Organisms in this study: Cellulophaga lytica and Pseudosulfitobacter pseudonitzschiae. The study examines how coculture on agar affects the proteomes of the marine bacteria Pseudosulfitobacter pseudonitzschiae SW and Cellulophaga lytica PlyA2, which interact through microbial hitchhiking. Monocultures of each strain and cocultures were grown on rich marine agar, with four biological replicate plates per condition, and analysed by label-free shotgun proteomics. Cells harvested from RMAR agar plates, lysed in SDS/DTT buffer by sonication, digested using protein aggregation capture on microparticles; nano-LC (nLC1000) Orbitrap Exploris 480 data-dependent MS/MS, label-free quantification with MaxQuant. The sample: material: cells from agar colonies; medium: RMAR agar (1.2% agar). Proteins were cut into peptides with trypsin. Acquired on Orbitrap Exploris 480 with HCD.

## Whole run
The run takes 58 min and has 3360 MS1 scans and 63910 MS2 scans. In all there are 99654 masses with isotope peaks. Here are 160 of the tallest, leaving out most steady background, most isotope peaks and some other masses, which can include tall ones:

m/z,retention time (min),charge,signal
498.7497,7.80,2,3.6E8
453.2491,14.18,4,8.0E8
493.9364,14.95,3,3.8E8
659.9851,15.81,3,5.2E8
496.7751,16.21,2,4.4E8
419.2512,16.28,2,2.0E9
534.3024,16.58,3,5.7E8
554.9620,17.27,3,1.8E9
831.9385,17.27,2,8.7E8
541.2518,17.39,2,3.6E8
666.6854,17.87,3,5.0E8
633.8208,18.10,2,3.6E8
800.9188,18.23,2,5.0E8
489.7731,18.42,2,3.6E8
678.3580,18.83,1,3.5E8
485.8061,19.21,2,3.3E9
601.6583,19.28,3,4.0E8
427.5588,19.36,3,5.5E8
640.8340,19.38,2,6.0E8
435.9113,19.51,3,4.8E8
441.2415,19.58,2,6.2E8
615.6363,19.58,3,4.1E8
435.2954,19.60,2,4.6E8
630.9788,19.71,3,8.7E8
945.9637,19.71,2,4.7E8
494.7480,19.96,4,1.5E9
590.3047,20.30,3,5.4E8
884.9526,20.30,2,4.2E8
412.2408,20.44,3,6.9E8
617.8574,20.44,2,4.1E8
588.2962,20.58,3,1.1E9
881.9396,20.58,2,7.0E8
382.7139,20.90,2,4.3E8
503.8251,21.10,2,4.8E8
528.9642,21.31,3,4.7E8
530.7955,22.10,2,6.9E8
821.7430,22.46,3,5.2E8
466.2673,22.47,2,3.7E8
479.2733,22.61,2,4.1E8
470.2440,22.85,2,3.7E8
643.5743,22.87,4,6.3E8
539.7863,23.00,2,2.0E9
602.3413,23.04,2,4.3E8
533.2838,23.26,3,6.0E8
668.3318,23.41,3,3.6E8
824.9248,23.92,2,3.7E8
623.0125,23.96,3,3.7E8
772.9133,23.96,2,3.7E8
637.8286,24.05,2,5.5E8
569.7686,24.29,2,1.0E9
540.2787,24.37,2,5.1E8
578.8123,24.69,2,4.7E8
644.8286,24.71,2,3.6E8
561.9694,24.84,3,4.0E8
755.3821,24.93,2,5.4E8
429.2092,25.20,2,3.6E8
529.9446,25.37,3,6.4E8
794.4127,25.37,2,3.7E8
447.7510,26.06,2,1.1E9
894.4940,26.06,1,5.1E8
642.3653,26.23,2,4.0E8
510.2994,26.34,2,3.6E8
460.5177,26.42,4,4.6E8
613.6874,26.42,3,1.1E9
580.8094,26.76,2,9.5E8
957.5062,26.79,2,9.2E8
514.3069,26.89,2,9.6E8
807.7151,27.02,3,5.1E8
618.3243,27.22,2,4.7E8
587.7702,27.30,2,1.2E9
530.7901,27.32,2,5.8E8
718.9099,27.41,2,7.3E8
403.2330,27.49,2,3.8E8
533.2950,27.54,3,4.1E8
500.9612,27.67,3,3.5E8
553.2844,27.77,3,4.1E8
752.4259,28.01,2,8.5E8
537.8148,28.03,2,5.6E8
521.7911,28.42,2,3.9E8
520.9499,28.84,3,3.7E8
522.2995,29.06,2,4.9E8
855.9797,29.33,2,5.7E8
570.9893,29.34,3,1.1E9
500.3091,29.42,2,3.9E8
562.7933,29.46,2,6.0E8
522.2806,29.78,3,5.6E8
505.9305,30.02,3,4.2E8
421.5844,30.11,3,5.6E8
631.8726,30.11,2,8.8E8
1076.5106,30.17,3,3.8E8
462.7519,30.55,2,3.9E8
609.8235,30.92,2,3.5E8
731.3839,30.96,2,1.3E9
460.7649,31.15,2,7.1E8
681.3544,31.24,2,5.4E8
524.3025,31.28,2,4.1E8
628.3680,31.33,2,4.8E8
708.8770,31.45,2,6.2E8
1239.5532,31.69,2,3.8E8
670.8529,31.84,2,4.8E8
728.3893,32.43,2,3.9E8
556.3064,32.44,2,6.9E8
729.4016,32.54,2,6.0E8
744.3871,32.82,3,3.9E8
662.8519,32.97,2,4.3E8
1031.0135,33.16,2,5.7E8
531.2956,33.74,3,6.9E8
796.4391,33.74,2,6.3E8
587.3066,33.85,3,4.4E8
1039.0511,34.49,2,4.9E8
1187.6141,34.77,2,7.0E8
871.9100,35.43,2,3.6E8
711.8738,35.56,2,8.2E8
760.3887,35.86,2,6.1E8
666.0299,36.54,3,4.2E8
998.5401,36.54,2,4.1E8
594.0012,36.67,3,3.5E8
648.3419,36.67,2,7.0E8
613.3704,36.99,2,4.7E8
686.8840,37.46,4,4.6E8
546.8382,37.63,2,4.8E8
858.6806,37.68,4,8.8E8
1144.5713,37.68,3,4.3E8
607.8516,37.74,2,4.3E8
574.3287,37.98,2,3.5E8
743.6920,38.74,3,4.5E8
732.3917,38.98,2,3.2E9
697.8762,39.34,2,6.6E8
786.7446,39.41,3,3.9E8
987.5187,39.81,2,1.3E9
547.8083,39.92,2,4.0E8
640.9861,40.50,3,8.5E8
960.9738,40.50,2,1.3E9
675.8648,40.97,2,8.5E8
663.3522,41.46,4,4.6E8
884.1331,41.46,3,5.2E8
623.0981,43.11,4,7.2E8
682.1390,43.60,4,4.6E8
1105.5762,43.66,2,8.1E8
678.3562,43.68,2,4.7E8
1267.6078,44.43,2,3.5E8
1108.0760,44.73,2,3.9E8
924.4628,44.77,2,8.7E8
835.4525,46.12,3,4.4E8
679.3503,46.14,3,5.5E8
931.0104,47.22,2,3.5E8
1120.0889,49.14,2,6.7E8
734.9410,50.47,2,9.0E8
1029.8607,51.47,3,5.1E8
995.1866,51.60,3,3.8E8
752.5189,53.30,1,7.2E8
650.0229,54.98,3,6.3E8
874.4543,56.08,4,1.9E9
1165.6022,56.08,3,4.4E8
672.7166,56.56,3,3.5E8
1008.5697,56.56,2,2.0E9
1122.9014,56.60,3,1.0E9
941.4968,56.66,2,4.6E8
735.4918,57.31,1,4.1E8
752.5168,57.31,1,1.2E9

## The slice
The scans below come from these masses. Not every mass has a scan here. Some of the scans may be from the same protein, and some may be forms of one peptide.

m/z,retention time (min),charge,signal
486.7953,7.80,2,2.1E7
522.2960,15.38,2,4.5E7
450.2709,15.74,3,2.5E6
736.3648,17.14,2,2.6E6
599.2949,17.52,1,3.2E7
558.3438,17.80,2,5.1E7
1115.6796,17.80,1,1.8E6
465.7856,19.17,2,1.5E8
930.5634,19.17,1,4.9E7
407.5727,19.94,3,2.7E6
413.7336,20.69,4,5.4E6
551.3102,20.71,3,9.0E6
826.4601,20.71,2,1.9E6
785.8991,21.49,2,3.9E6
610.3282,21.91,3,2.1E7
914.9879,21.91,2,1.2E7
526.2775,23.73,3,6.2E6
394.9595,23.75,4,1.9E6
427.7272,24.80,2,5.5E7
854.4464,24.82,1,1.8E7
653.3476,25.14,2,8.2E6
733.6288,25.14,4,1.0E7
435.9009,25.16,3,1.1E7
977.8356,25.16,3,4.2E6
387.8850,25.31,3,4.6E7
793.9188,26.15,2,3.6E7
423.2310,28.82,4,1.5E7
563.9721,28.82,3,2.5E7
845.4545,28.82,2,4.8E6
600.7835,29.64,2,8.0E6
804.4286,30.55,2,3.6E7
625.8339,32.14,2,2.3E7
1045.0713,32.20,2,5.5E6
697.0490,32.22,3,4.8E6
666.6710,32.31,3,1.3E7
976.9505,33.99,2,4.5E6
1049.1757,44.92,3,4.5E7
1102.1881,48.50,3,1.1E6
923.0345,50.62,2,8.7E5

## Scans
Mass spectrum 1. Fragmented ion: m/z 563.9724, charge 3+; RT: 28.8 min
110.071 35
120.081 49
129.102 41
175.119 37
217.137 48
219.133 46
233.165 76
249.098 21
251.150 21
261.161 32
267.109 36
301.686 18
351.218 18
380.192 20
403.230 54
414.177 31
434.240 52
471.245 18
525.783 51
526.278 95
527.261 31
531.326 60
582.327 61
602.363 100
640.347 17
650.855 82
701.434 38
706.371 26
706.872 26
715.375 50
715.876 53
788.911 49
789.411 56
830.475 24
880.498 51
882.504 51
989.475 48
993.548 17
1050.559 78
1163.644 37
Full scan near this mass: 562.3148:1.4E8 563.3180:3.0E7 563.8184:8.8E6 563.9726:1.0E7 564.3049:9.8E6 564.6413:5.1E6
Matched peaks:
- 175.119: y1
- 403.230: y3
- 531.326: y4
- 602.363: y5
- 301.686: y5^2
- 701.434: y6
- 351.218: y6^2
- 830.475: y7
- 1050.559: y9
- 525.783: y9^2
- 1163.644: y10
- 582.327: y10^2
- 650.855: y11^2
- 434.240: y11^3
- 715.375: y12^2
- 788.911: y13^2
- 526.278: y13^3
- 261.161: b2
- 527.261: b4
- 640.347: b5
- 989.475: b8
- 706.371: y12-18^2
- 233.165: a2
- 249.098: internal EH-18
- 251.150: internal HL
- 267.109: internal EH
- 380.192: internal EHL
- 414.177: internal FEH
- 110.071: imm H
- 120.081: imm F
- 706.872: y12-18^2 M+1
- 715.876: y12^2 M+1
- 789.411: y13^2 M+1
Rank 1: IFEHLGYEVAKLDR
Confidence: secure
Not ruled out: n/a
Protein: RNA-binding S4 domain protein (Celly_0830, F0RCX5)

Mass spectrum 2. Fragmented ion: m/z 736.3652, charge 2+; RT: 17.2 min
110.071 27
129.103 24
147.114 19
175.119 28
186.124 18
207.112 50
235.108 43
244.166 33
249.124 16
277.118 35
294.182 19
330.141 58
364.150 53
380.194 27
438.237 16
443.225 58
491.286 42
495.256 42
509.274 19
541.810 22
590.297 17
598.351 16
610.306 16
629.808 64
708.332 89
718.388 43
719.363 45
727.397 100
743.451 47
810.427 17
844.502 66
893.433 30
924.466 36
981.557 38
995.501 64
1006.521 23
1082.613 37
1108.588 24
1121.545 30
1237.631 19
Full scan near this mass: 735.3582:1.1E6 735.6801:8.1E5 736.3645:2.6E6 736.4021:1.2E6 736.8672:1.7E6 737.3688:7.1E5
Matched peaks:
- 147.114: y1
- 244.166: y2
- 893.433: y8
- 1006.521: y9
- 1121.545: y10
- 629.808: y11^2
- 129.103: y1-18
- 495.256: y9-17^2
- 186.124: a2
- 110.071: imm H
Rank 1: NVHDISYVDNAPK
Confidence: secure
Not ruled out: n/a
Protein: RNA-binding S4 domain protein (Celly_0830, F0RCX5)

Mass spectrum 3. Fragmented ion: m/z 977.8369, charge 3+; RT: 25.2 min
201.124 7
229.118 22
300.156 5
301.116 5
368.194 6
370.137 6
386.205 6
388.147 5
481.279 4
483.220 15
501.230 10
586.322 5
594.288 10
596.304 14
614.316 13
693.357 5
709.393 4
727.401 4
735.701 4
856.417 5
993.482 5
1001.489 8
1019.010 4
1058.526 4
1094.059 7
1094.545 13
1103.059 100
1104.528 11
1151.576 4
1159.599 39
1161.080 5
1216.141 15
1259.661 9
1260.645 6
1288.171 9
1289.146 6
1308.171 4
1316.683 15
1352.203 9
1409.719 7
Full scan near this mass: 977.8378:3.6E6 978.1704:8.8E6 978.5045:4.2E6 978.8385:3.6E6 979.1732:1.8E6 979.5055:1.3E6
Matched peaks:
- 594.288: y5
- 693.357: y6
- 856.417: y7
- 993.482: y8
- 1019.010: y17^2
- 1103.059: y19^2
- 1159.599: y20^2
- 1216.141: y21^2
- 1259.661: y22^2
- 1288.171: y23^2
- 1316.683: y24^2
- 1352.203: y25^2
- 1409.719: y26^2
- 229.118: b2
- 300.156: b3
- 501.230: b6
- 614.316: b7
- 727.401: b8
- 1104.528: y9-17
- 1094.059: y19-18^2
- 1094.545: y19-17^2
- 1308.171: y24-17^2
- 483.220: b6-18
- 596.304: b7-18
- 709.393: b8-18
- 1161.080: b22-17^2
- 201.124: a2
- 586.322: a7
- 301.116: internal QDG
Rank 1: IDAGGSILPASEETVKNKQHYVFQDGK
Confidence: secure
Not ruled out: n/a
Protein: Beta-ketoacyl-[acyl-carrier-protein] synthase III (fabH, F0RGR7)

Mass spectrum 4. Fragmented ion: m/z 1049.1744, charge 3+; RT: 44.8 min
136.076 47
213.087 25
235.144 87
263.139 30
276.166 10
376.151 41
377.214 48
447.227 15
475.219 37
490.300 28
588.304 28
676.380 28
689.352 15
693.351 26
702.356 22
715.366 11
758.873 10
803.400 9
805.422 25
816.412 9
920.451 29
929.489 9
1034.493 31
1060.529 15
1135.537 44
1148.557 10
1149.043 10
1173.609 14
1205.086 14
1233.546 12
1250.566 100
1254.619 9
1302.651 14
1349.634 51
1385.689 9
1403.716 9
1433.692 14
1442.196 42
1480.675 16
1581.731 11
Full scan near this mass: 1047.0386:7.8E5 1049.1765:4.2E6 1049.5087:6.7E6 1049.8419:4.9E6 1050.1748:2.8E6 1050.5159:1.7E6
Matched peaks:
- 276.166: y2
- 377.214: y3
- 490.300: y4
- 676.380: y5
- 805.422: y6
- 920.451: y7
- 1034.493: y8
- 1135.537: y9
- 1250.566: y10
- 1349.634: y11
- 1480.675: y12
- 1581.731: y13
- 1205.086: y20^2
- 1254.619: y21^2
- 1442.196: y24^2
- 263.139: b2
- 475.219: b4
- 1233.546: y10-17
- 1433.692: y24-17^2
- 588.304: b10-18^2
- 235.144: a2
- 447.227: a4
- 213.087: internal PD
- 376.151: internal PDY
- 689.352: internal PDYVLT
- 136.076: imm Y
Rank 1: YVPDYVLTNKELETMVDTNDEWITTR
Confidence: secure
Not ruled out: n/a
Protein: Beta-ketoacyl-[acyl-carrier-protein] synthase III (fabH, F0RGR7)

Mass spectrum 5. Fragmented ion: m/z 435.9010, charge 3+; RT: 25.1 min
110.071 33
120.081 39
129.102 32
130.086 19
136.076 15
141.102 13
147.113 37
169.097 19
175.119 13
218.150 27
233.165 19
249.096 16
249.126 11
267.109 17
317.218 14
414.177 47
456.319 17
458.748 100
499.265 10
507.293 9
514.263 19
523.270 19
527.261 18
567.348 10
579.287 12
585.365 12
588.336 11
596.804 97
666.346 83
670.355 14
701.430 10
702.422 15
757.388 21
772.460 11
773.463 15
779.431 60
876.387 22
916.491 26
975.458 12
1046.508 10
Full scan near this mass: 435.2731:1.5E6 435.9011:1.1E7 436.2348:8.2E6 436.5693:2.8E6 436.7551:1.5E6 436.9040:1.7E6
Against scan 1, the neutral mass is about 384.21 Da lighter. Shared peaks include that scan's b4. Shifted by that mass: scan 1's y4 to 147.113 (y1 here), y5 to 218.150 (y2 here), y6 to 317.218 (y3 here), y9 to 666.346 (y6 here), y10 to 779.431 (y7 here).
Matched peaks:
- 147.113: y1
- 218.150: y2
- 317.218: y3
- 666.346: y6
- 779.431: y7
- 916.491: y8
- 458.748: y8^2
- 523.270: y9^2
- 596.804: y10^2
- 527.261: b4
- 129.102: y1-18
- 130.086: y1-17
- 514.263: y9-18^2
- 233.165: a2
- 499.265: a4
- 249.096: internal EH-18
- 267.109: internal EH
- 414.177: internal FEH
- 110.071: imm H
- 120.081: imm F
- 136.076: imm Y
Rank 1: IFEHLGYEVAK
Confidence: secure
Not ruled out: n/a
Protein: RNA-binding S4 domain protein (Celly_0830, F0RCX5)

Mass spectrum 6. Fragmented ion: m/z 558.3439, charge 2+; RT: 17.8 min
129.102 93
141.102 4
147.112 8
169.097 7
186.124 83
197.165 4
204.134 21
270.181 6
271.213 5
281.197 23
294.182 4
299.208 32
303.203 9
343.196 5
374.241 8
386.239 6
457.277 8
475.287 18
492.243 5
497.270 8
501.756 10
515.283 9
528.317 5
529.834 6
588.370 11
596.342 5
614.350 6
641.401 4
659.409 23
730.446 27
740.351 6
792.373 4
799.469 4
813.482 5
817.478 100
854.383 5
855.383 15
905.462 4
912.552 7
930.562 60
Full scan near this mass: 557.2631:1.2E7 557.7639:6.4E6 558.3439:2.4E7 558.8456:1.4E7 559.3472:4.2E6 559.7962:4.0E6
Matched peaks:
- 147.112: y1
- 204.134: y2
- 303.203: y3
- 374.241: y4
- 475.287: y5
- 588.370: y6
- 659.409: y7
- 730.446: y8
- 817.478: y9
- 930.562: y10
- 529.834: y11^2
- 186.124: b2
- 299.208: b3
- 386.239: b4
- 457.277: b5
- 528.317: b6
- 641.401: b7
- 813.482: b9
- 912.552: b10
- 129.102: y1-18
- 799.469: y9-18
- 169.097: b2-17
- 281.197: b3-18
- 271.213: a3
- 343.196: internal ISAA
Rank 1: GKISAAITAVGK
Confidence: secure
Not ruled out: n/a
Protein: Beta-ketoacyl-[acyl-carrier-protein] synthase III (fabH, F0RGR7)

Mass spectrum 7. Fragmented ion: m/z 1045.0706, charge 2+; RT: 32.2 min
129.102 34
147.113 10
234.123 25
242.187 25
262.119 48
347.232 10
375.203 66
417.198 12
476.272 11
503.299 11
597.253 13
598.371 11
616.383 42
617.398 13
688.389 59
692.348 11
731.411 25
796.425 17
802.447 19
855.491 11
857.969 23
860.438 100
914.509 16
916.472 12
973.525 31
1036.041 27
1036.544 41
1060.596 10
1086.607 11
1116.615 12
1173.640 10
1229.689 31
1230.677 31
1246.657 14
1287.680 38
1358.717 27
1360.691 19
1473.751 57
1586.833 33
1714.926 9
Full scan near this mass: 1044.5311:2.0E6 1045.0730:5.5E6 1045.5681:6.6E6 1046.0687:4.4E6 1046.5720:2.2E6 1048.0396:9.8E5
Matched peaks:
- 147.113: y1
- 347.232: y3
- 476.272: y4
- 692.348: y6
- 860.438: y8
- 973.525: y9
- 1086.607: y10
- 1173.640: y11
- 1287.680: y13
- 1358.717: y14
- 1473.751: y15
- 1586.833: y16
- 1714.926: y17
- 857.969: y17^2
- 914.509: y18^2
- 262.119: b2
- 375.203: b3
- 503.299: b4
- 616.383: b5
- 731.411: b6
- 802.447: b7
- 1116.615: b11
- 1229.689: b12
- 129.102: y1-18
- 598.371: b5-18
- 234.123: a2
- 1036.544: parent-17^2
- 242.187: internal LK
Rank 1: NFLKIDAGGSILPASEETVK
Confidence: secure
Not ruled out: n/a
Protein: Beta-ketoacyl-[acyl-carrier-protein] synthase III (fabH, F0RGR7)
Probably co-isolated: SSLEVTLNGETATVPLTTEK/2 at m/z 1045.55, with b4 417.198, y6 688.389, y10 1060.596, y12 1246.657, y13 1360.691

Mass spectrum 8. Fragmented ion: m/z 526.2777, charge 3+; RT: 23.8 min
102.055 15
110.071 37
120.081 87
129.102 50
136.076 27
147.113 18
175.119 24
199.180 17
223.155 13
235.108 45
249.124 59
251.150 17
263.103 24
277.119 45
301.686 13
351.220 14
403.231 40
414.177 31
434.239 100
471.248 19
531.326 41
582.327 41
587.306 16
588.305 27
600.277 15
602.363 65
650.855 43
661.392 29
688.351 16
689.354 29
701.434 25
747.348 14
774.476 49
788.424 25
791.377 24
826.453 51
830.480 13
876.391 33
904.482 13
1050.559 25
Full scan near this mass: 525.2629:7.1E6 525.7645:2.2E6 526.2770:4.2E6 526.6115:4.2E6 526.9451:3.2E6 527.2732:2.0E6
Compared with scan 1, the neutral mass is about 113.08 Da lighter. Recurring here: scan 1's y5^2, y6, y6^2, y7, y9, y10^2, y11^2 and y11^3. Moved by the same mass: scan 1's b4 to 414.177 (b3 here), b8 to 876.391 (b7 here).
Matched peaks:
- 175.119: y1
- 403.231: y3
- 531.326: y4
- 602.363: y5
- 301.686: y5^2
- 701.434: y6
- 351.220: y6^2
- 830.480: y7
- 1050.559: y9
- 582.327: y10^2
- 650.855: y11^2
- 434.239: y11^3
- 277.119: b2
- 414.177: b3
- 747.348: b6
- 876.391: b7
- 249.124: a2
- 223.155: internal HL-28
- 251.150: internal HL
- 102.055: imm E
- 110.071: imm H
- 120.081: imm F
- 136.076: imm Y
Rank 1: FEHLGYEVAKLDR
Confidence: secure
Not ruled out: n/a
Protein: RNA-binding S4 domain protein (Celly_0830, F0RCX5)

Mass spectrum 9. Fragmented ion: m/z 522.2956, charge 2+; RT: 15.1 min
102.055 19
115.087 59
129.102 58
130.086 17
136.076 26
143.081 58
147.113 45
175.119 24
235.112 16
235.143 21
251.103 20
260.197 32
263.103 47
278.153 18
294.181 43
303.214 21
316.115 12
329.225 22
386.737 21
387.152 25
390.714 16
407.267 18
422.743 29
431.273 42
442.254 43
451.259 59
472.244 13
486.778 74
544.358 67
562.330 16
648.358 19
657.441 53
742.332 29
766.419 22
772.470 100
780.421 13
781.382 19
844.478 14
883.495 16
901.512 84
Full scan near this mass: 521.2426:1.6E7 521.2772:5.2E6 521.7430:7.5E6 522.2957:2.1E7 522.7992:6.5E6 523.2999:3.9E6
Matched peaks:
- 175.119: y1
- 303.214: y2
- 431.273: y3
- 544.358: y4
- 657.441: y5
- 329.225: y5^2
- 772.470: y6
- 386.737: y6^2
- 901.512: y7
- 451.259: y7^2
- 486.778: y8^2
- 143.081: b2
- 387.152: b4
- 883.495: y7-18
- 442.254: y7-18^2
- 115.087: a2
- 316.115: internal AED
- 102.055: imm E
Rank 1: AAEDLLQKR
Confidence: secure
Not ruled out: n/a
Protein: Beta-ketoacyl-[acyl-carrier-protein] synthase III (fabH, F0RGR7)

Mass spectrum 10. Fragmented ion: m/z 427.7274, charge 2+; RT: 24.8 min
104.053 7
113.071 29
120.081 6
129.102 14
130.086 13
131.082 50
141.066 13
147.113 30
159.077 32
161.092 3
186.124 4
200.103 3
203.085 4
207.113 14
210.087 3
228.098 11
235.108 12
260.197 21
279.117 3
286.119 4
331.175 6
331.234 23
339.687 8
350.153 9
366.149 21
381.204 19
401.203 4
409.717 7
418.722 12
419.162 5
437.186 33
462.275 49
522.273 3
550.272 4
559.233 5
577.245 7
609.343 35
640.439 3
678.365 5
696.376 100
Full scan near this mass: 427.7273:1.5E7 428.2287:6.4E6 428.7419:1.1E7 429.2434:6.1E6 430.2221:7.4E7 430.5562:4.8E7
Matched peaks:
- 147.113: y1
- 260.197: y2
- 331.234: y3
- 462.275: y4
- 609.343: y5
- 696.376: y6
- 159.077: b2
- 129.102: y1-18
- 130.086: y1-17
- 678.365: y6-18
- 339.687: y6-18^2
- 141.066: b2-18
- 228.098: b3-18
- 577.245: b6-18
- 131.082: a2
- 418.722: parent-18^2
- 203.085: internal MA
- 207.113: internal SF-28
- 235.108: internal SF
- 279.117: internal FM
- 350.153: internal FMA
- 366.149: internal SFM
- 437.186: internal SFMA
- 104.053: imm M
- 120.081: imm F
Rank 1: GTSFMAIK
Confidence: secure
Not ruled out: n/a
Protein: Beta-ketoacyl-[acyl-carrier-protein] synthase III (fabH, F0RGR7)

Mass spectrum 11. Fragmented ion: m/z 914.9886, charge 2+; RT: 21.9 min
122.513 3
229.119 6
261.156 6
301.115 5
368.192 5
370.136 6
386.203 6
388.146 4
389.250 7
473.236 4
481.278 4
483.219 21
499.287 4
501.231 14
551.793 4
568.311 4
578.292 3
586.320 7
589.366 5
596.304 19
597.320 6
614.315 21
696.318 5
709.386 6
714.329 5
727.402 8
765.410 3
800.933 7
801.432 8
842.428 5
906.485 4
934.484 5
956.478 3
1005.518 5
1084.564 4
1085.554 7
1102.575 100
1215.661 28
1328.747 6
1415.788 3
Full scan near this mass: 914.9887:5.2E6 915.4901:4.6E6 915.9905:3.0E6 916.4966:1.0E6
Compared with scan 3, the neutral mass is about 1102.53 Da lighter. Recurring here: scan 3's b2, b6, b7 and b8. Shifted by that mass, divided by the ion's charge: that scan's y19^2 to 551.793 (y10^2 here), y24^2 to 765.410 (y15^2 here), y25^2 to 800.933 (y16^2 here).
Matched peaks:
- 261.156: y2
- 389.250: y3
- 589.366: y5
- 934.484: y8
- 1005.518: y9
- 1102.575: y10
- 551.793: y10^2
- 1215.661: y11
- 1328.747: y12
- 1415.788: y13
- 765.410: y15^2
- 800.933: y16^2
- 229.119: b2
- 501.231: b6
- 614.315: b7
- 727.402: b8
- 1084.564: y10-18
- 1085.554: y10-17
- 483.219: b6-18
- 596.304: b7-18
- 709.386: b8-18
- 473.236: a6
- 586.320: a7
- 906.485: parent-17^2
- 301.115: internal DAGG
- 801.432: y16^2 M+1
Rank 1: IDAGGSILPASEETVKNK
Confidence: secure
Not ruled out: n/a
Protein: Beta-ketoacyl-[acyl-carrier-protein] synthase III (fabH, F0RGR7)

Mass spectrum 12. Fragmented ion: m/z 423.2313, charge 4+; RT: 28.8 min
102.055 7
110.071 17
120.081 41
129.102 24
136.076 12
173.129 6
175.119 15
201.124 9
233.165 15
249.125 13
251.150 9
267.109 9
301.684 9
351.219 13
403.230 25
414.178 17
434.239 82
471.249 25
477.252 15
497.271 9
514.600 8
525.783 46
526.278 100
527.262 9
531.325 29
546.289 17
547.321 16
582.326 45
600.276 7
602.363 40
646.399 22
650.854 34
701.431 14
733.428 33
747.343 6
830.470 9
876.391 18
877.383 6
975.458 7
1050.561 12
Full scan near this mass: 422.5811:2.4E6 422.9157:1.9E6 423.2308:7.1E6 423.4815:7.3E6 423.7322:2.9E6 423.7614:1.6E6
The same neutral mass as scan 1, at another charge and at about the same time. Recurring here: scan 1's y6^2, y7, y9, y9^2, y10^2, y11^2, y11^3 and y13^3.
Matched peaks:
- 175.119: y1
- 403.230: y3
- 531.325: y4
- 602.363: y5
- 301.684: y5^2
- 701.431: y6
- 351.219: y6^2
- 830.470: y7
- 497.271: y8^2
- 1050.561: y9
- 525.783: y9^2
- 582.326: y10^2
- 650.854: y11^2
- 434.239: y11^3
- 477.252: y12^3
- 526.278: y13^3
- 527.262: b4
- 233.165: a2
- 251.150: internal HL
- 267.109: internal EH
- 414.178: internal FEH
- 102.055: imm E
- 110.071: imm H
- 120.081: imm F
- 136.076: imm Y
Rank 1: IFEHLGYEVAKLDR
Confidence: secure
Not ruled out: n/a
Protein: RNA-binding S4 domain protein (Celly_0830, F0RCX5)

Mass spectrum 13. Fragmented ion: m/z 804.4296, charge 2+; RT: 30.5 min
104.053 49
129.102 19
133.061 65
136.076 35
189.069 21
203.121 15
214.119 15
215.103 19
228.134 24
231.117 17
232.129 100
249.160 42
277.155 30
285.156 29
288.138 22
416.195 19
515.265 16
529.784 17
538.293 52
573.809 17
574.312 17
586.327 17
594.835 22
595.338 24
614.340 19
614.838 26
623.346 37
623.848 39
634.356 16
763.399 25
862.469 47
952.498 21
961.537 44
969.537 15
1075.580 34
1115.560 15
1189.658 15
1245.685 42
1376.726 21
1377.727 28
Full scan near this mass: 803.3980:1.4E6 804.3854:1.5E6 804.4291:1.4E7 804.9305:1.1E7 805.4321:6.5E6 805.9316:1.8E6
Matched peaks:
- 133.061: y1
- 232.129: y2
- 277.155: b2
- 634.356: b5
- 763.399: b6
- 862.469: b7
- 961.537: b8
- 1075.580: b9
- 538.293: b9^2
- 594.835: b10^2
- 1245.685: b11
- 623.346: b11^2
- 1376.726: b12
- 214.119: y2-18
- 215.103: y2-17
- 529.784: b9-17^2
- 586.327: b10-17^2
- 614.340: b11-18^2
- 614.838: b11-17^2
- 249.160: a2
- 189.069: internal GM
- 203.121: internal MV-28
- 228.134: internal NL
- 231.117: internal MV
- 285.156: internal NLG
- 288.138: internal GMV
- 416.195: internal NLGM
- 104.053: imm M
- 136.076: imm Y
- 595.338: b10^2 M+1
- 623.848: b11^2 M+1
- 1377.727: b12 M+1
Rank 1: YLTKQEVVNLGMVN
Confidence: secure
Not ruled out: n/a
Protein: RNA-binding S4 domain protein (Celly_0830, F0RCX5)

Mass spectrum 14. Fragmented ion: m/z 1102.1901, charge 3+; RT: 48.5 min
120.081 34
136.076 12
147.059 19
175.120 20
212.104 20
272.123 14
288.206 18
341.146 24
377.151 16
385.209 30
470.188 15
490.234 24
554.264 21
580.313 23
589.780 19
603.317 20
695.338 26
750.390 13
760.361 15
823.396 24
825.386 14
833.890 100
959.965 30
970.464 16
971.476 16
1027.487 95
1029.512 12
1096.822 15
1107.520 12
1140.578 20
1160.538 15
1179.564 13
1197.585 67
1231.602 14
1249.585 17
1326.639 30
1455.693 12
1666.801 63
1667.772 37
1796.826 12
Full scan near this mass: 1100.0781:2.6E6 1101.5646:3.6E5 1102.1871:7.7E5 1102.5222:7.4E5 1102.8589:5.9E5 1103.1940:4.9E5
Matched peaks:
- 175.120: y1
- 288.206: y2
- 580.313: y4
- 695.338: y5
- 823.396: y6
- 970.464: y7
- 1027.487: y8
- 1140.578: y9
- 1197.585: y10
- 1326.639: y11
- 1455.693: y12
- 1666.801: y14
- 833.890: y14^2
- 377.151: b3
- 490.234: b4
- 603.317: b5
- 750.390: b6
- 1107.520: b11
- 1249.585: b13
- 1179.564: y10-18
- 825.386: y14-17^2
- 1160.538: b12-18
- 1231.602: b13-18
- 212.104: internal PN
- 341.146: internal EPN
- 470.188: internal EPNE
- 120.081: imm F
- 136.076: imm Y
Rank 1: TTC[+71.0371]IIFGDGAGAALFEPNEEGLGFQDEYLR
Confidence: probable
Not ruled out: n/a
Protein: Beta-ketoacyl-[acyl-carrier-protein] synthase III (fabH, F0RGR7)

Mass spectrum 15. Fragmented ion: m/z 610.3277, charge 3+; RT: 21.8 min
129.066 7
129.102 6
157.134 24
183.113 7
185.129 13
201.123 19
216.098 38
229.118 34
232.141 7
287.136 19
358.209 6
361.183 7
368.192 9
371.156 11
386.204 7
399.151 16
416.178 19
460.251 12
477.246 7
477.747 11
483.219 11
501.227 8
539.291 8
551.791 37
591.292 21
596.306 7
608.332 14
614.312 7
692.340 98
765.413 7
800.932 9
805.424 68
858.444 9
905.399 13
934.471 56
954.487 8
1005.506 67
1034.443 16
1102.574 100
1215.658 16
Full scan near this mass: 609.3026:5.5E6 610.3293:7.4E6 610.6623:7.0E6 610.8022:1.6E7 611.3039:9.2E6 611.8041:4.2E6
Same neutral mass as scan 11, at another charge and at about the same time. Shared peaks include scan 11's b2, b6, b7, y10, y10^2, y11, y15^2 and y16^2.
Matched peaks:
- 1102.574: y10
- 551.791: y10^2
- 1215.658: y11
- 608.332: y11^2
- 765.413: y15^2
- 800.932: y16^2
- 858.444: y17^2
- 229.118: b2
- 501.227: b6
- 614.312: b7
- 129.102: y1-18
- 483.219: b6-18
- 596.306: b7-18
- 201.123: a2
- 129.066: internal AG
Rank 1: IDAGGSILPASEETVKNK
Confidence: probable
Not ruled out: n/a
Protein: Beta-ketoacyl-[acyl-carrier-protein] synthase III (fabH, F0RGR7)
Probably co-isolated: TNAEITMVEGR/2 at m/z 610.80, with b2 216.098, y2 232.141, b3 287.136, y3 361.183, b4 416.178, y4 460.251, y5 591.292, y6 692.340, y7 805.424, y8 934.471, y9 1005.506

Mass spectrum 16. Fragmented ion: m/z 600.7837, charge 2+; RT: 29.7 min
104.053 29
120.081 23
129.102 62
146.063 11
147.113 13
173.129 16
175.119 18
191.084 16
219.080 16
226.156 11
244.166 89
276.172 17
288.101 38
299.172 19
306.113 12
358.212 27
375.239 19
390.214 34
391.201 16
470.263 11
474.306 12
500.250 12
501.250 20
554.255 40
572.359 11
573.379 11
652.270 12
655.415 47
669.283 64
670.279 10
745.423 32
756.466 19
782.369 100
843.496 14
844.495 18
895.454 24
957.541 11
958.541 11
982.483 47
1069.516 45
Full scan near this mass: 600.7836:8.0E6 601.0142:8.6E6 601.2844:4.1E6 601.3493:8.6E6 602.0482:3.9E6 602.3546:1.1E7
Matched peaks:
- 175.119: y1
- 554.255: y4
- 669.283: y5
- 782.369: y6
- 895.454: y7
- 982.483: y8
- 1069.516: y9
- 219.080: b2
- 306.113: b3
- 288.101: b3-18
- 191.084: a2
- 104.053: imm M
Rank 1: MSSILDYTDR
Confidence: secure
Not ruled out: n/a
Protein: Beta-ketoacyl-[acyl-carrier-protein] synthase III (fabH, F0RGR7)
Probably co-isolated: FKVVVDGVNSTGGIAIPK/3 at m/z 601.01, with y1 147.113, y2 244.166, b2 276.172, b3 375.239, b4 474.306, b5 573.379, y7 655.415, b7 745.423, y8 756.466, y9 843.496, b8 844.495, y10 957.541, b9 958.541

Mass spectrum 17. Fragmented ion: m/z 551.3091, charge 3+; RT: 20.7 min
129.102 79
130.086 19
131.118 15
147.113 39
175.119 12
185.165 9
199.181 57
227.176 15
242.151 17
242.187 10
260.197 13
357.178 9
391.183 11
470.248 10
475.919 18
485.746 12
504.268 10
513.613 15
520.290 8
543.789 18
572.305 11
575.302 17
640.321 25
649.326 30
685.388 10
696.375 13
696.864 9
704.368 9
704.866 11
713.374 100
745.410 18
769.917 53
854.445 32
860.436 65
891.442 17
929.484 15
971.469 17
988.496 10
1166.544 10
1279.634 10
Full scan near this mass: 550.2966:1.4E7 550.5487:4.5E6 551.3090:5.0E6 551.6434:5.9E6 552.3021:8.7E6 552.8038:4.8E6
Against scan 10, this peptide measures about 797.47 Da heavier. Shared peaks include scan 10's y1, y2 and y6.
Matched peaks:
- 147.113: y1
- 260.197: y2
- 696.375: y6
- 854.445: y8
- 649.326: y12^2
- 713.374: y13^2
- 475.919: y13^3
- 769.917: y14^2
- 513.613: y14^3
- 227.176: b2
- 696.864: b13^2
- 129.102: y1-18
- 130.086: y1-17
- 242.187: y2-18
- 1279.634: y12-18
- 640.321: y12-18^2
- 704.368: y13-18^2
- 704.866: y13-17^2
- 199.181: a2
Rank 1: ILKEEGKGTSFMAIK
Confidence: secure
Not ruled out: n/a
Protein: Beta-ketoacyl-[acyl-carrier-protein] synthase III (fabH, F0RGR7)

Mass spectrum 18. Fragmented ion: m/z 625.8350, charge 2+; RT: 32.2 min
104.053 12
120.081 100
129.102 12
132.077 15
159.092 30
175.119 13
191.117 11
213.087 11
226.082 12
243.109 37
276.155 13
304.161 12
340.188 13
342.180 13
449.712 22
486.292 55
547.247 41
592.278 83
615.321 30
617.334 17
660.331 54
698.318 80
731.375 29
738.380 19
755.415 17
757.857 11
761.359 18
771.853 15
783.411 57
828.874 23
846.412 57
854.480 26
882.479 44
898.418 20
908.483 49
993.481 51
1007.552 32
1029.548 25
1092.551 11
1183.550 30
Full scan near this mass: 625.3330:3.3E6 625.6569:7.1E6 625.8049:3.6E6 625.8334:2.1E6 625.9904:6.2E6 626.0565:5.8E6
Matched peaks:
- 175.119: y1
- 738.380: y6
- 908.483: y8
- 1007.552: y9
- 243.109: b2
- 342.180: b3
- 226.082: b2-17
- 120.081: imm F
Rank 1: NQVGIELFSSR at M+1
Confidence: favoured
Not ruled out: n/a
Protein: RNA-binding S4 domain protein (Celly_0830, F0RCX5), if the peptide is right

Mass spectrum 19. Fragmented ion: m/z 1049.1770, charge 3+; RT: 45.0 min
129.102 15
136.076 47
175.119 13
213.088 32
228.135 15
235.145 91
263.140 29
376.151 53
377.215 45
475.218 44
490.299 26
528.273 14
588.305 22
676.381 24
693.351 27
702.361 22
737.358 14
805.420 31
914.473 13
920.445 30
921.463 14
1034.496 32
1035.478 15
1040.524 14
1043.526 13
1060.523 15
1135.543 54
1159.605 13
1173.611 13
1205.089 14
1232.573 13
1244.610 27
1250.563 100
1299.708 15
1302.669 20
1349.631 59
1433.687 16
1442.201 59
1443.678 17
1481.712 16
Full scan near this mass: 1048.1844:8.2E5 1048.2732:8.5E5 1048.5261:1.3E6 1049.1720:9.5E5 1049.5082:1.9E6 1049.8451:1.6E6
The same precursor as scan 4 and at about the same time. Recurring here: scan 4's y6, y7, y8, y9, y10, y11, y20^2 and y24^2.
Matched peaks:
- 175.119: y1
- 377.215: y3
- 490.299: y4
- 676.381: y5
- 805.420: y6
- 920.445: y7
- 1034.496: y8
- 1135.543: y9
- 1250.563: y10
- 1349.631: y11
- 1205.089: y20^2
- 1442.201: y24^2
- 263.140: b2
- 475.218: b4
- 737.358: b6
- 1232.573: y10-18
- 1433.687: y24-17^2
- 588.305: b10-18^2
- 235.145: a2
- 213.088: internal PD
- 376.151: internal PDY
- 136.076: imm Y
Rank 1: YVPDYVLTNKELETMVDTNDEWITTR
Confidence: secure
Not ruled out: n/a
Protein: Beta-ketoacyl-[acyl-carrier-protein] synthase III (fabH, F0RGR7)

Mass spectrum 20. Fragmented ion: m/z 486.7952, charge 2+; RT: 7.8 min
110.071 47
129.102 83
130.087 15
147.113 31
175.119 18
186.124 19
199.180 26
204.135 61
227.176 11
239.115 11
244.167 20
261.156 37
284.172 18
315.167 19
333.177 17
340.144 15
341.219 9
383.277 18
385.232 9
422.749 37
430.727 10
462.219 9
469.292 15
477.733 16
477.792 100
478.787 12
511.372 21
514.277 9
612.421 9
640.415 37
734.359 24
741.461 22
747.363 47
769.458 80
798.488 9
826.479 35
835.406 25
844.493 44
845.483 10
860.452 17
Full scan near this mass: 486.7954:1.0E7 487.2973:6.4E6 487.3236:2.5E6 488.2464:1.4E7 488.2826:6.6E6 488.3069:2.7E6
Matched peaks:
- 147.113: y1
- 204.135: y2
- 333.177: y3
- 462.219: y4
- 383.277: b3
- 511.372: b4
- 640.415: b5
- 769.458: b6
- 385.232: b6^2
- 826.479: b7
- 129.102: y1-18
- 130.087: y1-17
- 186.124: y2-18
- 315.167: y3-18
- 612.421: a5
- 741.461: a6
- 798.488: a7
- 477.792: parent-18^2
- 199.180: internal IL-28
- 227.176: internal IL
Rank 1: RILKEEGK
Confidence: secure
Not ruled out: n/a
Protein: Beta-ketoacyl-[acyl-carrier-protein] synthase III (fabH, F0RGR7)

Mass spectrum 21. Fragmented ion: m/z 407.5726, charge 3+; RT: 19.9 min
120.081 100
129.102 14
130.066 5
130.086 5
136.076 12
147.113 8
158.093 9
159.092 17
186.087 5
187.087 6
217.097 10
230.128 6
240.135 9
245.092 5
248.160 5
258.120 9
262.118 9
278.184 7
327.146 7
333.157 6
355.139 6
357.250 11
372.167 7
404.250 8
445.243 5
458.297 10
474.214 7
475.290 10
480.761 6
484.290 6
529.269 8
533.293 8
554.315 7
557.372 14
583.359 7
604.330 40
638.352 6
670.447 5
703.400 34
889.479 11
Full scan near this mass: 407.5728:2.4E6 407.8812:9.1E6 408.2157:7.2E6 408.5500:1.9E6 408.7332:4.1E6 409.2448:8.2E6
Matched peaks:
- 147.113: y1
- 248.160: y2
- 475.290: y5
- 638.352: y6
- 554.315: y10^2
- 484.290: b4
- 583.359: b5
- 129.102: y1-18
- 130.086: y1-17
- 136.076: imm Y
Rank 1: LDRVVYGGLTK
Confidence: probable
Not ruled out: n/a
Protein: RNA-binding S4 domain protein (Celly_0830, F0RCX5)
Probably co-isolated: FNAWVAEKEK/3 at m/z 407.88, with b2 262.118, b3 333.157, y3 404.250, y4 533.293, y5 604.330, y6 703.400, y7 889.479

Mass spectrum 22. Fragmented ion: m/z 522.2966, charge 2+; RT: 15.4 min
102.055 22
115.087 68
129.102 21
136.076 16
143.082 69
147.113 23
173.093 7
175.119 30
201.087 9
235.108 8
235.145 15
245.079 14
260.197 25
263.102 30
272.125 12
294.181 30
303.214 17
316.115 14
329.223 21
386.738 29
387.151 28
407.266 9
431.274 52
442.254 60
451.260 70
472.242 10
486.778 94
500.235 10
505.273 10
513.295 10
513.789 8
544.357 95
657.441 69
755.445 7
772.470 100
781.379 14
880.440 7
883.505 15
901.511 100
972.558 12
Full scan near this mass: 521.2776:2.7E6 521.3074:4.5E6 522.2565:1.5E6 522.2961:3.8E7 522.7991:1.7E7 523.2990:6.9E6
Same precursor as scan 9 and at about the same time. The peaks in common include that scan's y4, y5, y5^2, y6, y6^2, y7, y7^2 and y8^2.
Matched peaks:
- 175.119: y1
- 303.214: y2
- 431.274: y3
- 544.357: y4
- 657.441: y5
- 329.223: y5^2
- 772.470: y6
- 386.738: y6^2
- 901.511: y7
- 451.260: y7^2
- 486.778: y8^2
- 143.082: b2
- 272.125: b3
- 387.151: b4
- 500.235: b5
- 755.445: y6-17
- 883.505: y7-18
- 442.254: y7-18^2
- 115.087: a2
- 472.242: a5
- 513.295: parent-18^2
- 173.093: internal AE-28
- 201.087: internal AE
- 245.079: internal ED
- 316.115: internal AED
- 102.055: imm E
Rank 1: AAEDLLQKR
Confidence: secure
Not ruled out: n/a
Protein: Beta-ketoacyl-[acyl-carrier-protein] synthase III (fabH, F0RGR7)

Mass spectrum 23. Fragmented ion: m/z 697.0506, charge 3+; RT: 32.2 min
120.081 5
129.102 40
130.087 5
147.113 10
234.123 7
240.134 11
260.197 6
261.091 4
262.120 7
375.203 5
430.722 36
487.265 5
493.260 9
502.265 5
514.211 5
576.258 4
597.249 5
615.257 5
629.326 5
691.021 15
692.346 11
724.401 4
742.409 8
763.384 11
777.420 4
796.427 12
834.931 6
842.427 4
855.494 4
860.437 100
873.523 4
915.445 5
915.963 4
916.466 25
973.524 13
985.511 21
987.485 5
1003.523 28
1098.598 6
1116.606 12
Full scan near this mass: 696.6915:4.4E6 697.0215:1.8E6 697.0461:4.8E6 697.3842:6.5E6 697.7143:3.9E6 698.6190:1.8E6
The same neutral mass as scan 7, in a different charge state and at about the same time. Recurring here: scan 7's b2, b3, b11, y1, y6, y8 and y9.
Matched peaks:
- 147.113: y1
- 692.346: y6
- 763.384: y7
- 860.437: y8
- 430.722: y8^2
- 973.524: y9
- 487.265: y9^2
- 262.120: b2
- 375.203: b3
- 1003.523: b10
- 502.265: b10^2
- 1116.606: b11
- 129.102: y1-18
- 130.087: y1-17
- 985.511: b10-18
- 493.260: b10-18^2
- 1098.598: b11-18
- 234.123: a2
- 120.081: imm F
Rank 1: NFLKIDAGGSILPASEETVK
Confidence: probable
Not ruled out: n/a
Protein: Beta-ketoacyl-[acyl-carrier-protein] synthase III (fabH, F0RGR7)

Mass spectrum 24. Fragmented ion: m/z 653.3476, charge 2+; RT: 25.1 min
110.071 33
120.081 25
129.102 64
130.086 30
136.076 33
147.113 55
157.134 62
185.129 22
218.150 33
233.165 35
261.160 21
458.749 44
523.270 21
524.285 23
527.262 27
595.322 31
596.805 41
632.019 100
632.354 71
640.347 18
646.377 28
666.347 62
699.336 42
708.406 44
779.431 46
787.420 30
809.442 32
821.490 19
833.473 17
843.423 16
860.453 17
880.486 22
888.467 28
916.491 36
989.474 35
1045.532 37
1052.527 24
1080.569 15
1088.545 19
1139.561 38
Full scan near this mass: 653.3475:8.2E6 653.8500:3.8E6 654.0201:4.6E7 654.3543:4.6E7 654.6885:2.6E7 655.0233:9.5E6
The same neutral mass as scan 5, in a different charge state and at about the same time. Recurring here: scan 5's y1, y2, y6, y7, y8, y8^2, y9^2 and y10^2.
Matched peaks:
- 147.113: y1
- 218.150: y2
- 666.347: y6
- 779.431: y7
- 916.491: y8
- 458.749: y8^2
- 1045.532: y9
- 523.270: y9^2
- 596.805: y10^2
- 261.160: b2
- 527.262: b4
- 640.347: b5
- 989.474: b8
- 1088.545: b9
- 129.102: y1-18
- 130.086: y1-17
- 233.165: a2
- 110.071: imm H
- 120.081: imm F
- 136.076: imm Y
Rank 1: IFEHLGYEVAK
Confidence: secure
Not ruled out: n/a
Protein: RNA-binding S4 domain protein (Celly_0830, F0RCX5)
Probably co-isolated: AITTHALLSGDAYEKIEK/3 at m/z 654.02, with b2 185.129, b5 524.285, b6 595.322, y5 646.377, b7 708.406, y6 809.442, b8 821.490, y9 1052.527, b11 1080.569, y10 1139.561

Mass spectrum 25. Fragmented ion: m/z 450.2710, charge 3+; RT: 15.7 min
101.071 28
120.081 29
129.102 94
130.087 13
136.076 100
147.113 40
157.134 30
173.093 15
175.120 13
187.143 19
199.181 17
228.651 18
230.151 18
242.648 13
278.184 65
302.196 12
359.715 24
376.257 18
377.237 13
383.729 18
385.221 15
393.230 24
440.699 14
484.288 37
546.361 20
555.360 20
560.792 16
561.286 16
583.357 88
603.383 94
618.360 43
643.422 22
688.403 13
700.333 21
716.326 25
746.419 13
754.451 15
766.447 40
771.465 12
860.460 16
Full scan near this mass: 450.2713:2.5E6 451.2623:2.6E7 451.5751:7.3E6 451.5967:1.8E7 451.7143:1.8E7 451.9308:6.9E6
Against scan 21, this peptide measures about 128.10 Da heavier. Recurring here: that scan's b4, b5 and y1. Moved by the same mass, divided by the ion's charge: that scan's y2 to 376.257 (y3 here), y5 to 603.383 (y6 here), y6 to 766.447 (y7 here), y10^2 to 618.360 (y11^2 here).
Matched peaks:
- 147.113: y1
- 376.257: y3
- 546.361: y5
- 603.383: y6
- 302.196: y6^2
- 766.447: y7
- 383.729: y7^2
- 618.360: y11^2
- 385.221: b3
- 484.288: b4
- 242.648: b4^2
- 583.357: b5
- 746.419: b6
- 860.460: b8
- 129.102: y1-18
- 130.087: y1-17
- 555.360: a5
- 230.151: internal TK
- 136.076: imm Y
Rank 1: LDRVVYGGLTKK
Confidence: secure
Not ruled out: n/a
Protein: RNA-binding S4 domain protein (Celly_0830, F0RCX5)

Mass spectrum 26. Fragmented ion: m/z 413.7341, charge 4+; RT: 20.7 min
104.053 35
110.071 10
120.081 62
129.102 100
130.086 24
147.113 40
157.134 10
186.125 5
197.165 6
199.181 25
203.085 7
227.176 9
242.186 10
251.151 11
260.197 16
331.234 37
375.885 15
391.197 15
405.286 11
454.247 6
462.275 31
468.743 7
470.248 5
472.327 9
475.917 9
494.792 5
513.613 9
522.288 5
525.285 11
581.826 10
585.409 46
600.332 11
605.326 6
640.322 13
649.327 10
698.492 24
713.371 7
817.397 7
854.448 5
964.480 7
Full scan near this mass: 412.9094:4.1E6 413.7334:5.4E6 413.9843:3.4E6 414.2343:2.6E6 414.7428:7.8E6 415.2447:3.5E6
Same neutral mass as scan 17, in a different charge state and at about the same time. Recurring here: scan 17's b2, y1, y2, y8, y12^2, y13^2, y13^3 and y14^3.
Matched peaks:
- 147.113: y1
- 260.197: y2
- 331.234: y3
- 462.275: y4
- 854.448: y8
- 649.327: y12^2
- 713.371: y13^2
- 475.917: y13^3
- 513.613: y14^3
- 227.176: b2
- 522.288: b10^2
- 129.102: y1-18
- 130.086: y1-17
- 242.186: y2-18
- 640.322: y12-18^2
- 199.181: a2
- 186.125: internal GK
- 203.085: internal MA
- 104.053: imm M
- 120.081: imm F
Rank 1: ILKEEGKGTSFMAIK
Confidence: secure
Not ruled out: n/a
Protein: Beta-ketoacyl-[acyl-carrier-protein] synthase III (fabH, F0RGR7)

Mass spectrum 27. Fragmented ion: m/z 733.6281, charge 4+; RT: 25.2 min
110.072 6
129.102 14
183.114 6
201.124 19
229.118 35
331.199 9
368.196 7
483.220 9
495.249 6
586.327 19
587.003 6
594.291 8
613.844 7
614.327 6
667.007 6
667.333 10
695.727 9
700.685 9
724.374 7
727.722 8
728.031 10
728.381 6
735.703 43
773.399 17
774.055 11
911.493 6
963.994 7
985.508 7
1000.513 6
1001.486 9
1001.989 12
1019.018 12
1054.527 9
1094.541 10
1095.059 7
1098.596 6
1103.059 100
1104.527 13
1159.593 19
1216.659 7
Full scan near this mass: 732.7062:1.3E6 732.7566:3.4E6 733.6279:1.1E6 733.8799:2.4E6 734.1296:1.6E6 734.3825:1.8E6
Same neutral mass as scan 3, in a different charge state and at about the same time. The peaks in common include that scan's b2, y5, y17^2, y19^2 and y20^2.
Matched peaks:
- 594.291: y5
- 1019.018: y17^2
- 1054.527: y18^2
- 1103.059: y19^2
- 735.703: y19^3
- 1159.593: y20^2
- 773.399: y20^3
- 229.118: b2
- 129.102: y1-18
- 1094.541: y19-17^2
- 483.220: b6-18
- 201.124: a2
- 110.072: imm H
Rank 1: IDAGGSILPASEETVKNKQHYVFQDGK
Confidence: uncertain
Not ruled out: n/a
Protein: Beta-ketoacyl-[acyl-carrier-protein] synthase III (fabH, F0RGR7), if the peptide is right

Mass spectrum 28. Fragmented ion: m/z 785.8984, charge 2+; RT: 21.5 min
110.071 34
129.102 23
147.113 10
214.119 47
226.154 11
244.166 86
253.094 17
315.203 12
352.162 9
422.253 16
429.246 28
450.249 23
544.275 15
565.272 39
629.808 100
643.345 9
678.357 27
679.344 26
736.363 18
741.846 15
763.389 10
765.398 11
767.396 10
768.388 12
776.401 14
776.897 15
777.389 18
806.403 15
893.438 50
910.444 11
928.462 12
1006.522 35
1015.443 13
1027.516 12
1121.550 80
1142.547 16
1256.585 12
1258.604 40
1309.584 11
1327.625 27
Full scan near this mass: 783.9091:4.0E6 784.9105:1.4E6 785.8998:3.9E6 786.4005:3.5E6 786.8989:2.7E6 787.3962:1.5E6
Relative to scan 2, the neutral mass is about 99.07 Da heavier. Recurring here: scan 2's y1, y2, y8, y9, y10 and y11^2.
Matched peaks:
- 147.113: y1
- 244.166: y2
- 315.203: y3
- 429.246: y4
- 544.275: y5
- 643.345: y6
- 806.403: y7
- 893.438: y8
- 1006.522: y9
- 1121.550: y10
- 1258.604: y11
- 629.808: y11^2
- 679.344: y12^2
- 736.363: y13^2
- 214.119: b2
- 450.249: b4
- 565.272: b5
- 678.357: b6
- 765.398: b7
- 928.462: b8
- 1027.516: b9
- 1142.547: b10
- 1256.585: b11
- 1327.625: b12
- 129.102: y1-18
- 226.154: y2-18
- 910.444: b8-18
- 422.253: a4
- 776.897: parent-18^2
- 777.389: parent-17^2
- 253.094: internal HD
- 352.162: internal VHD
- 110.071: imm H
Rank 1: VNVHDISYVDNAPK
Confidence: secure
Not ruled out: n/a
Protein: RNA-binding S4 domain protein (Celly_0830, F0RCX5)

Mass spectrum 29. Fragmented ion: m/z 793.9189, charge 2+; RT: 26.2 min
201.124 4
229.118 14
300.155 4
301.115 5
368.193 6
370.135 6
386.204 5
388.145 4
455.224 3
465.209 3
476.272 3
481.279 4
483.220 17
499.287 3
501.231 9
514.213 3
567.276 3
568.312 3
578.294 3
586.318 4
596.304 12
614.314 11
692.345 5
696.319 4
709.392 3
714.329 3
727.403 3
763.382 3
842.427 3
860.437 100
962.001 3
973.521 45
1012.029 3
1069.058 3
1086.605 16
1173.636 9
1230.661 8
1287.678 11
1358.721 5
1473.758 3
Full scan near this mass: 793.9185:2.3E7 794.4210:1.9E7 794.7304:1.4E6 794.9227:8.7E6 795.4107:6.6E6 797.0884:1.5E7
Compared with scan 15, the neutral mass is about 242.14 Da lighter. Recurring here: that scan's b2, b6 and b7. Shifted by that mass: that scan's y10 to 860.437 (y8 here), y11 to 973.521 (y9 here).
Matched peaks:
- 476.272: y4
- 692.345: y6
- 763.382: y7
- 860.437: y8
- 973.521: y9
- 1086.605: y10
- 1173.636: y11
- 1230.661: y12
- 1287.678: y13
- 1358.721: y14
- 229.118: b2
- 300.155: b3
- 501.231: b6
- 614.314: b7
- 727.403: b8
- 842.427: y8-18
- 483.220: b6-18
- 596.304: b7-18
- 709.392: b8-18
- 201.124: a2
- 586.318: a7
- 301.115: internal DAGG
- 514.213: internal PASEE
Rank 1: IDAGGSILPASEETVK
Confidence: secure
Not ruled out: n/a
Protein: Beta-ketoacyl-[acyl-carrier-protein] synthase III (fabH, F0RGR7)

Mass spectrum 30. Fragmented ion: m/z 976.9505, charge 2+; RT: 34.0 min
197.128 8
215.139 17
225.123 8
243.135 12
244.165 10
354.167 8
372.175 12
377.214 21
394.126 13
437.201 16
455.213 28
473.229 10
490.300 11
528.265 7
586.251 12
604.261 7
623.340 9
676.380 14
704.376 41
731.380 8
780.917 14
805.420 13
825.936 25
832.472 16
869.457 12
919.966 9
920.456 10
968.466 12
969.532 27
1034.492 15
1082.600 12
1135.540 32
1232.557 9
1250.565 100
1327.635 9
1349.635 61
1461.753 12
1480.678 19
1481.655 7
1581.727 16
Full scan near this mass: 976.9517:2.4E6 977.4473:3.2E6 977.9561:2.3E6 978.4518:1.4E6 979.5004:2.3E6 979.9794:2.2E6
Relative to scan 4, the neutral mass is about 1192.61 Da lighter. Shared peaks include that scan's y6, y7, y8, y9, y10, y11, y12 and y13.
Matched peaks:
- 377.214: y3
- 490.300: y4
- 676.380: y5
- 805.420: y6
- 920.456: y7
- 1034.492: y8
- 1135.540: y9
- 1250.565: y10
- 1349.635: y11
- 1480.678: y12
- 1581.727: y13
- 243.135: b2
- 372.175: b3
- 473.229: b4
- 604.261: b5
- 1232.557: y10-18
- 225.123: b2-18
- 354.167: b3-18
- 455.213: b4-18
- 586.251: b5-18
- 215.139: a2
Rank 1: ELETMVDTNDEWITTR
Confidence: secure
Not ruled out: n/a
Protein: Beta-ketoacyl-[acyl-carrier-protein] synthase III (fabH, F0RGR7)

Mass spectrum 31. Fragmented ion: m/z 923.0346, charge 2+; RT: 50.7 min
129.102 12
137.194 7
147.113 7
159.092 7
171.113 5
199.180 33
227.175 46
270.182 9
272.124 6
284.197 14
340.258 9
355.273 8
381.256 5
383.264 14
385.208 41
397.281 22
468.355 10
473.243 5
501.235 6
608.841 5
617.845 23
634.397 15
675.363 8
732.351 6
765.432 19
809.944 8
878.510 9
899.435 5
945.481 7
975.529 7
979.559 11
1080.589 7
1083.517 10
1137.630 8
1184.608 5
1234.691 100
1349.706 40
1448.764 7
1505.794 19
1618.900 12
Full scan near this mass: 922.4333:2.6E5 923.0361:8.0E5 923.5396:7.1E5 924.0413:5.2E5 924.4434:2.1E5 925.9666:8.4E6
Matched peaks:
- 147.113: y1
- 634.397: y6
- 765.432: y7
- 878.510: y8
- 979.559: y9
- 1137.630: y11
- 1234.691: y12
- 617.845: y12^2
- 1349.706: y13
- 675.363: y13^2
- 1448.764: y14
- 1505.794: y15
- 1618.900: y16
- 809.944: y16^2
- 227.175: b2
- 340.258: b3
- 397.281: b4
- 129.102: y1-18
- 608.841: y12-18^2
- 199.180: a2
- 171.113: internal LG
- 270.182: internal LGV
- 272.124: internal GVD
- 284.197: internal ILG
- 383.264: internal ILGV
- 385.208: internal LGVD
Rank 1: IILGVDPGTTIMGFGLIK
Confidence: secure
Not ruled out: n/a
Protein: Crossover junction endodeoxyribonuclease RuvC (ruvC, F0RC01)

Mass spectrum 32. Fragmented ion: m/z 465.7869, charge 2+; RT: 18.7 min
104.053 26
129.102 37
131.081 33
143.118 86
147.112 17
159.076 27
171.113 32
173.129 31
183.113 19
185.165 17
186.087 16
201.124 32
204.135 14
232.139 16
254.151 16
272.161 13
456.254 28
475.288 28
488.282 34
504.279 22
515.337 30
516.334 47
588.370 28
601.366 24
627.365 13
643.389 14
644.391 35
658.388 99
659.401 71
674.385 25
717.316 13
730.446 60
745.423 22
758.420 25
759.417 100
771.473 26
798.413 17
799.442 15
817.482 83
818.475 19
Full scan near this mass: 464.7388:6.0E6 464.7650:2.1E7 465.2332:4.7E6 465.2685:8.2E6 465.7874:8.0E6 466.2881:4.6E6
Compared with scan 6, this peptide measures about 185.11 Da lighter. The peaks in common include that scan's y1, y2, y5, y6, y7, y8 and y9. Moved by the same mass: that scan's b4 to 201.124 (b2 here), b5 to 272.161 (b3 here).
Matched peaks:
- 147.112: y1
- 204.135: y2
- 475.288: y5
- 588.370: y6
- 659.401: y7
- 730.446: y8
- 817.482: y9
- 201.124: b2
- 272.161: b3
- 129.102: y1-18
- 183.113: b2-18
- 254.151: b3-18
- 173.129: a2
Rank 1: ISAAITAVGK
Confidence: secure
Not ruled out: n/a
Protein: Beta-ketoacyl-[acyl-carrier-protein] synthase III (fabH, F0RGR7)

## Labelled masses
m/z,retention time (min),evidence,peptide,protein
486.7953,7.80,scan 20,RILKEEGK,fabH
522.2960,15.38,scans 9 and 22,AAEDLLQKR,fabH
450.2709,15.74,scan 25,LDRVVYGGLTKK,RNA-binding S4 domain protein (F0RCX5)
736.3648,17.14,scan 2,NVHDISYVDNAPK,RNA-binding S4 domain protein (F0RCX5)
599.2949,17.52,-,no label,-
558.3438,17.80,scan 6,GKISAAITAVGK,fabH
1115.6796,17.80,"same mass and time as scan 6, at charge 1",GKISAAITAVGK,fabH
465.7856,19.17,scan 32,ISAAITAVGK,fabH
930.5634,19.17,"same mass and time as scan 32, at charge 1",ISAAITAVGK,fabH
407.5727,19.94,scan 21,LDRVVYGGLTK,RNA-binding S4 domain protein (F0RCX5)
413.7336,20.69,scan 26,ILKEEGKGTSFMAIK,fabH
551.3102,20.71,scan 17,ILKEEGKGTSFMAIK,fabH
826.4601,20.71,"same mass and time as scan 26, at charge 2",ILKEEGKGTSFMAIK,fabH
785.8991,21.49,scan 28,VNVHDISYVDNAPK,RNA-binding S4 domain protein (F0RCX5)
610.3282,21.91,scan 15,IDAGGSILPASEETVKNK,fabH
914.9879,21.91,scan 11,IDAGGSILPASEETVKNK,fabH
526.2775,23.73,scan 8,FEHLGYEVAKLDR,RNA-binding S4 domain protein (F0RCX5)
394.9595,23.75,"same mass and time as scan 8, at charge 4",FEHLGYEVAKLDR,RNA-binding S4 domain protein (F0RCX5)
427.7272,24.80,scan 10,GTSFMAIK,fabH
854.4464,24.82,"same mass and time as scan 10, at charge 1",GTSFMAIK,fabH
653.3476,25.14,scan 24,IFEHLGYEVAK,RNA-binding S4 domain protein (F0RCX5)
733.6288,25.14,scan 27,IDAGGSILPASEETVKNKQHYVFQDGK (uncertain),"fabH, if the peptide is right"
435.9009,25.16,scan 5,IFEHLGYEVAK,RNA-binding S4 domain protein (F0RCX5)
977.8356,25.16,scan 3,IDAGGSILPASEETVKNKQHYVFQDGK,fabH
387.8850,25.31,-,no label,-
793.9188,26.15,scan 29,IDAGGSILPASEETVK,fabH
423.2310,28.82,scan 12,IFEHLGYEVAKLDR,RNA-binding S4 domain protein (F0RCX5)
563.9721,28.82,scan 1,IFEHLGYEVAKLDR,RNA-binding S4 domain protein (F0RCX5)
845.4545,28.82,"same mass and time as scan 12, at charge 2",IFEHLGYEVAKLDR,RNA-binding S4 domain protein (F0RCX5)
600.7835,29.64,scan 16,MSSILDYTDR,fabH
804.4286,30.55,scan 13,YLTKQEVVNLGMVN,RNA-binding S4 domain protein (F0RCX5)
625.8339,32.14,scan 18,NQVGIELFSSR at M+1 (uncertain),"RNA-binding S4 domain protein (F0RCX5), if the peptide is right"
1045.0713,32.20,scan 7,NFLKIDAGGSILPASEETVK,fabH
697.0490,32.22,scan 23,NFLKIDAGGSILPASEETVK,fabH
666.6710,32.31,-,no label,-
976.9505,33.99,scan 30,ELETMVDTNDEWITTR,fabH
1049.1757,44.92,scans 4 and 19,YVPDYVLTNKELETMVDTNDEWITTR,fabH
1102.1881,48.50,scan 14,TTC[+71.0371]IIFGDGAGAALFEPNEEGLGFQDEYLR,fabH
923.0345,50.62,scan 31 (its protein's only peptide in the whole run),IILGVDPGTTIMGFGLIK,ruvC (rests on one peptide)

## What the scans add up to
- Scans 1, 2, 5, 8, 12, 13, 21, 24, 25 and 28: 8 peptides of RNA-binding S4 domain protein (Celly_0830, F0RCX5). These scans cover residues 201-214, 232-254 and 263-276 of its 276 residues. Scan 18 may belong here too.
- Scans 3, 4, 6, 7, 9, 10, 11, 14, 15, 16, 17, 19, 20, 22, 23, 26, 29, 30 and 32: 14 peptides of Beta-ketoacyl-[acyl-carrier-protein] synthase III (fabH, F0RGR7). These scans cover residues 2-39, 46-70, 146-185 and 192-222 of its 331 residues. Scan 27 may belong here too.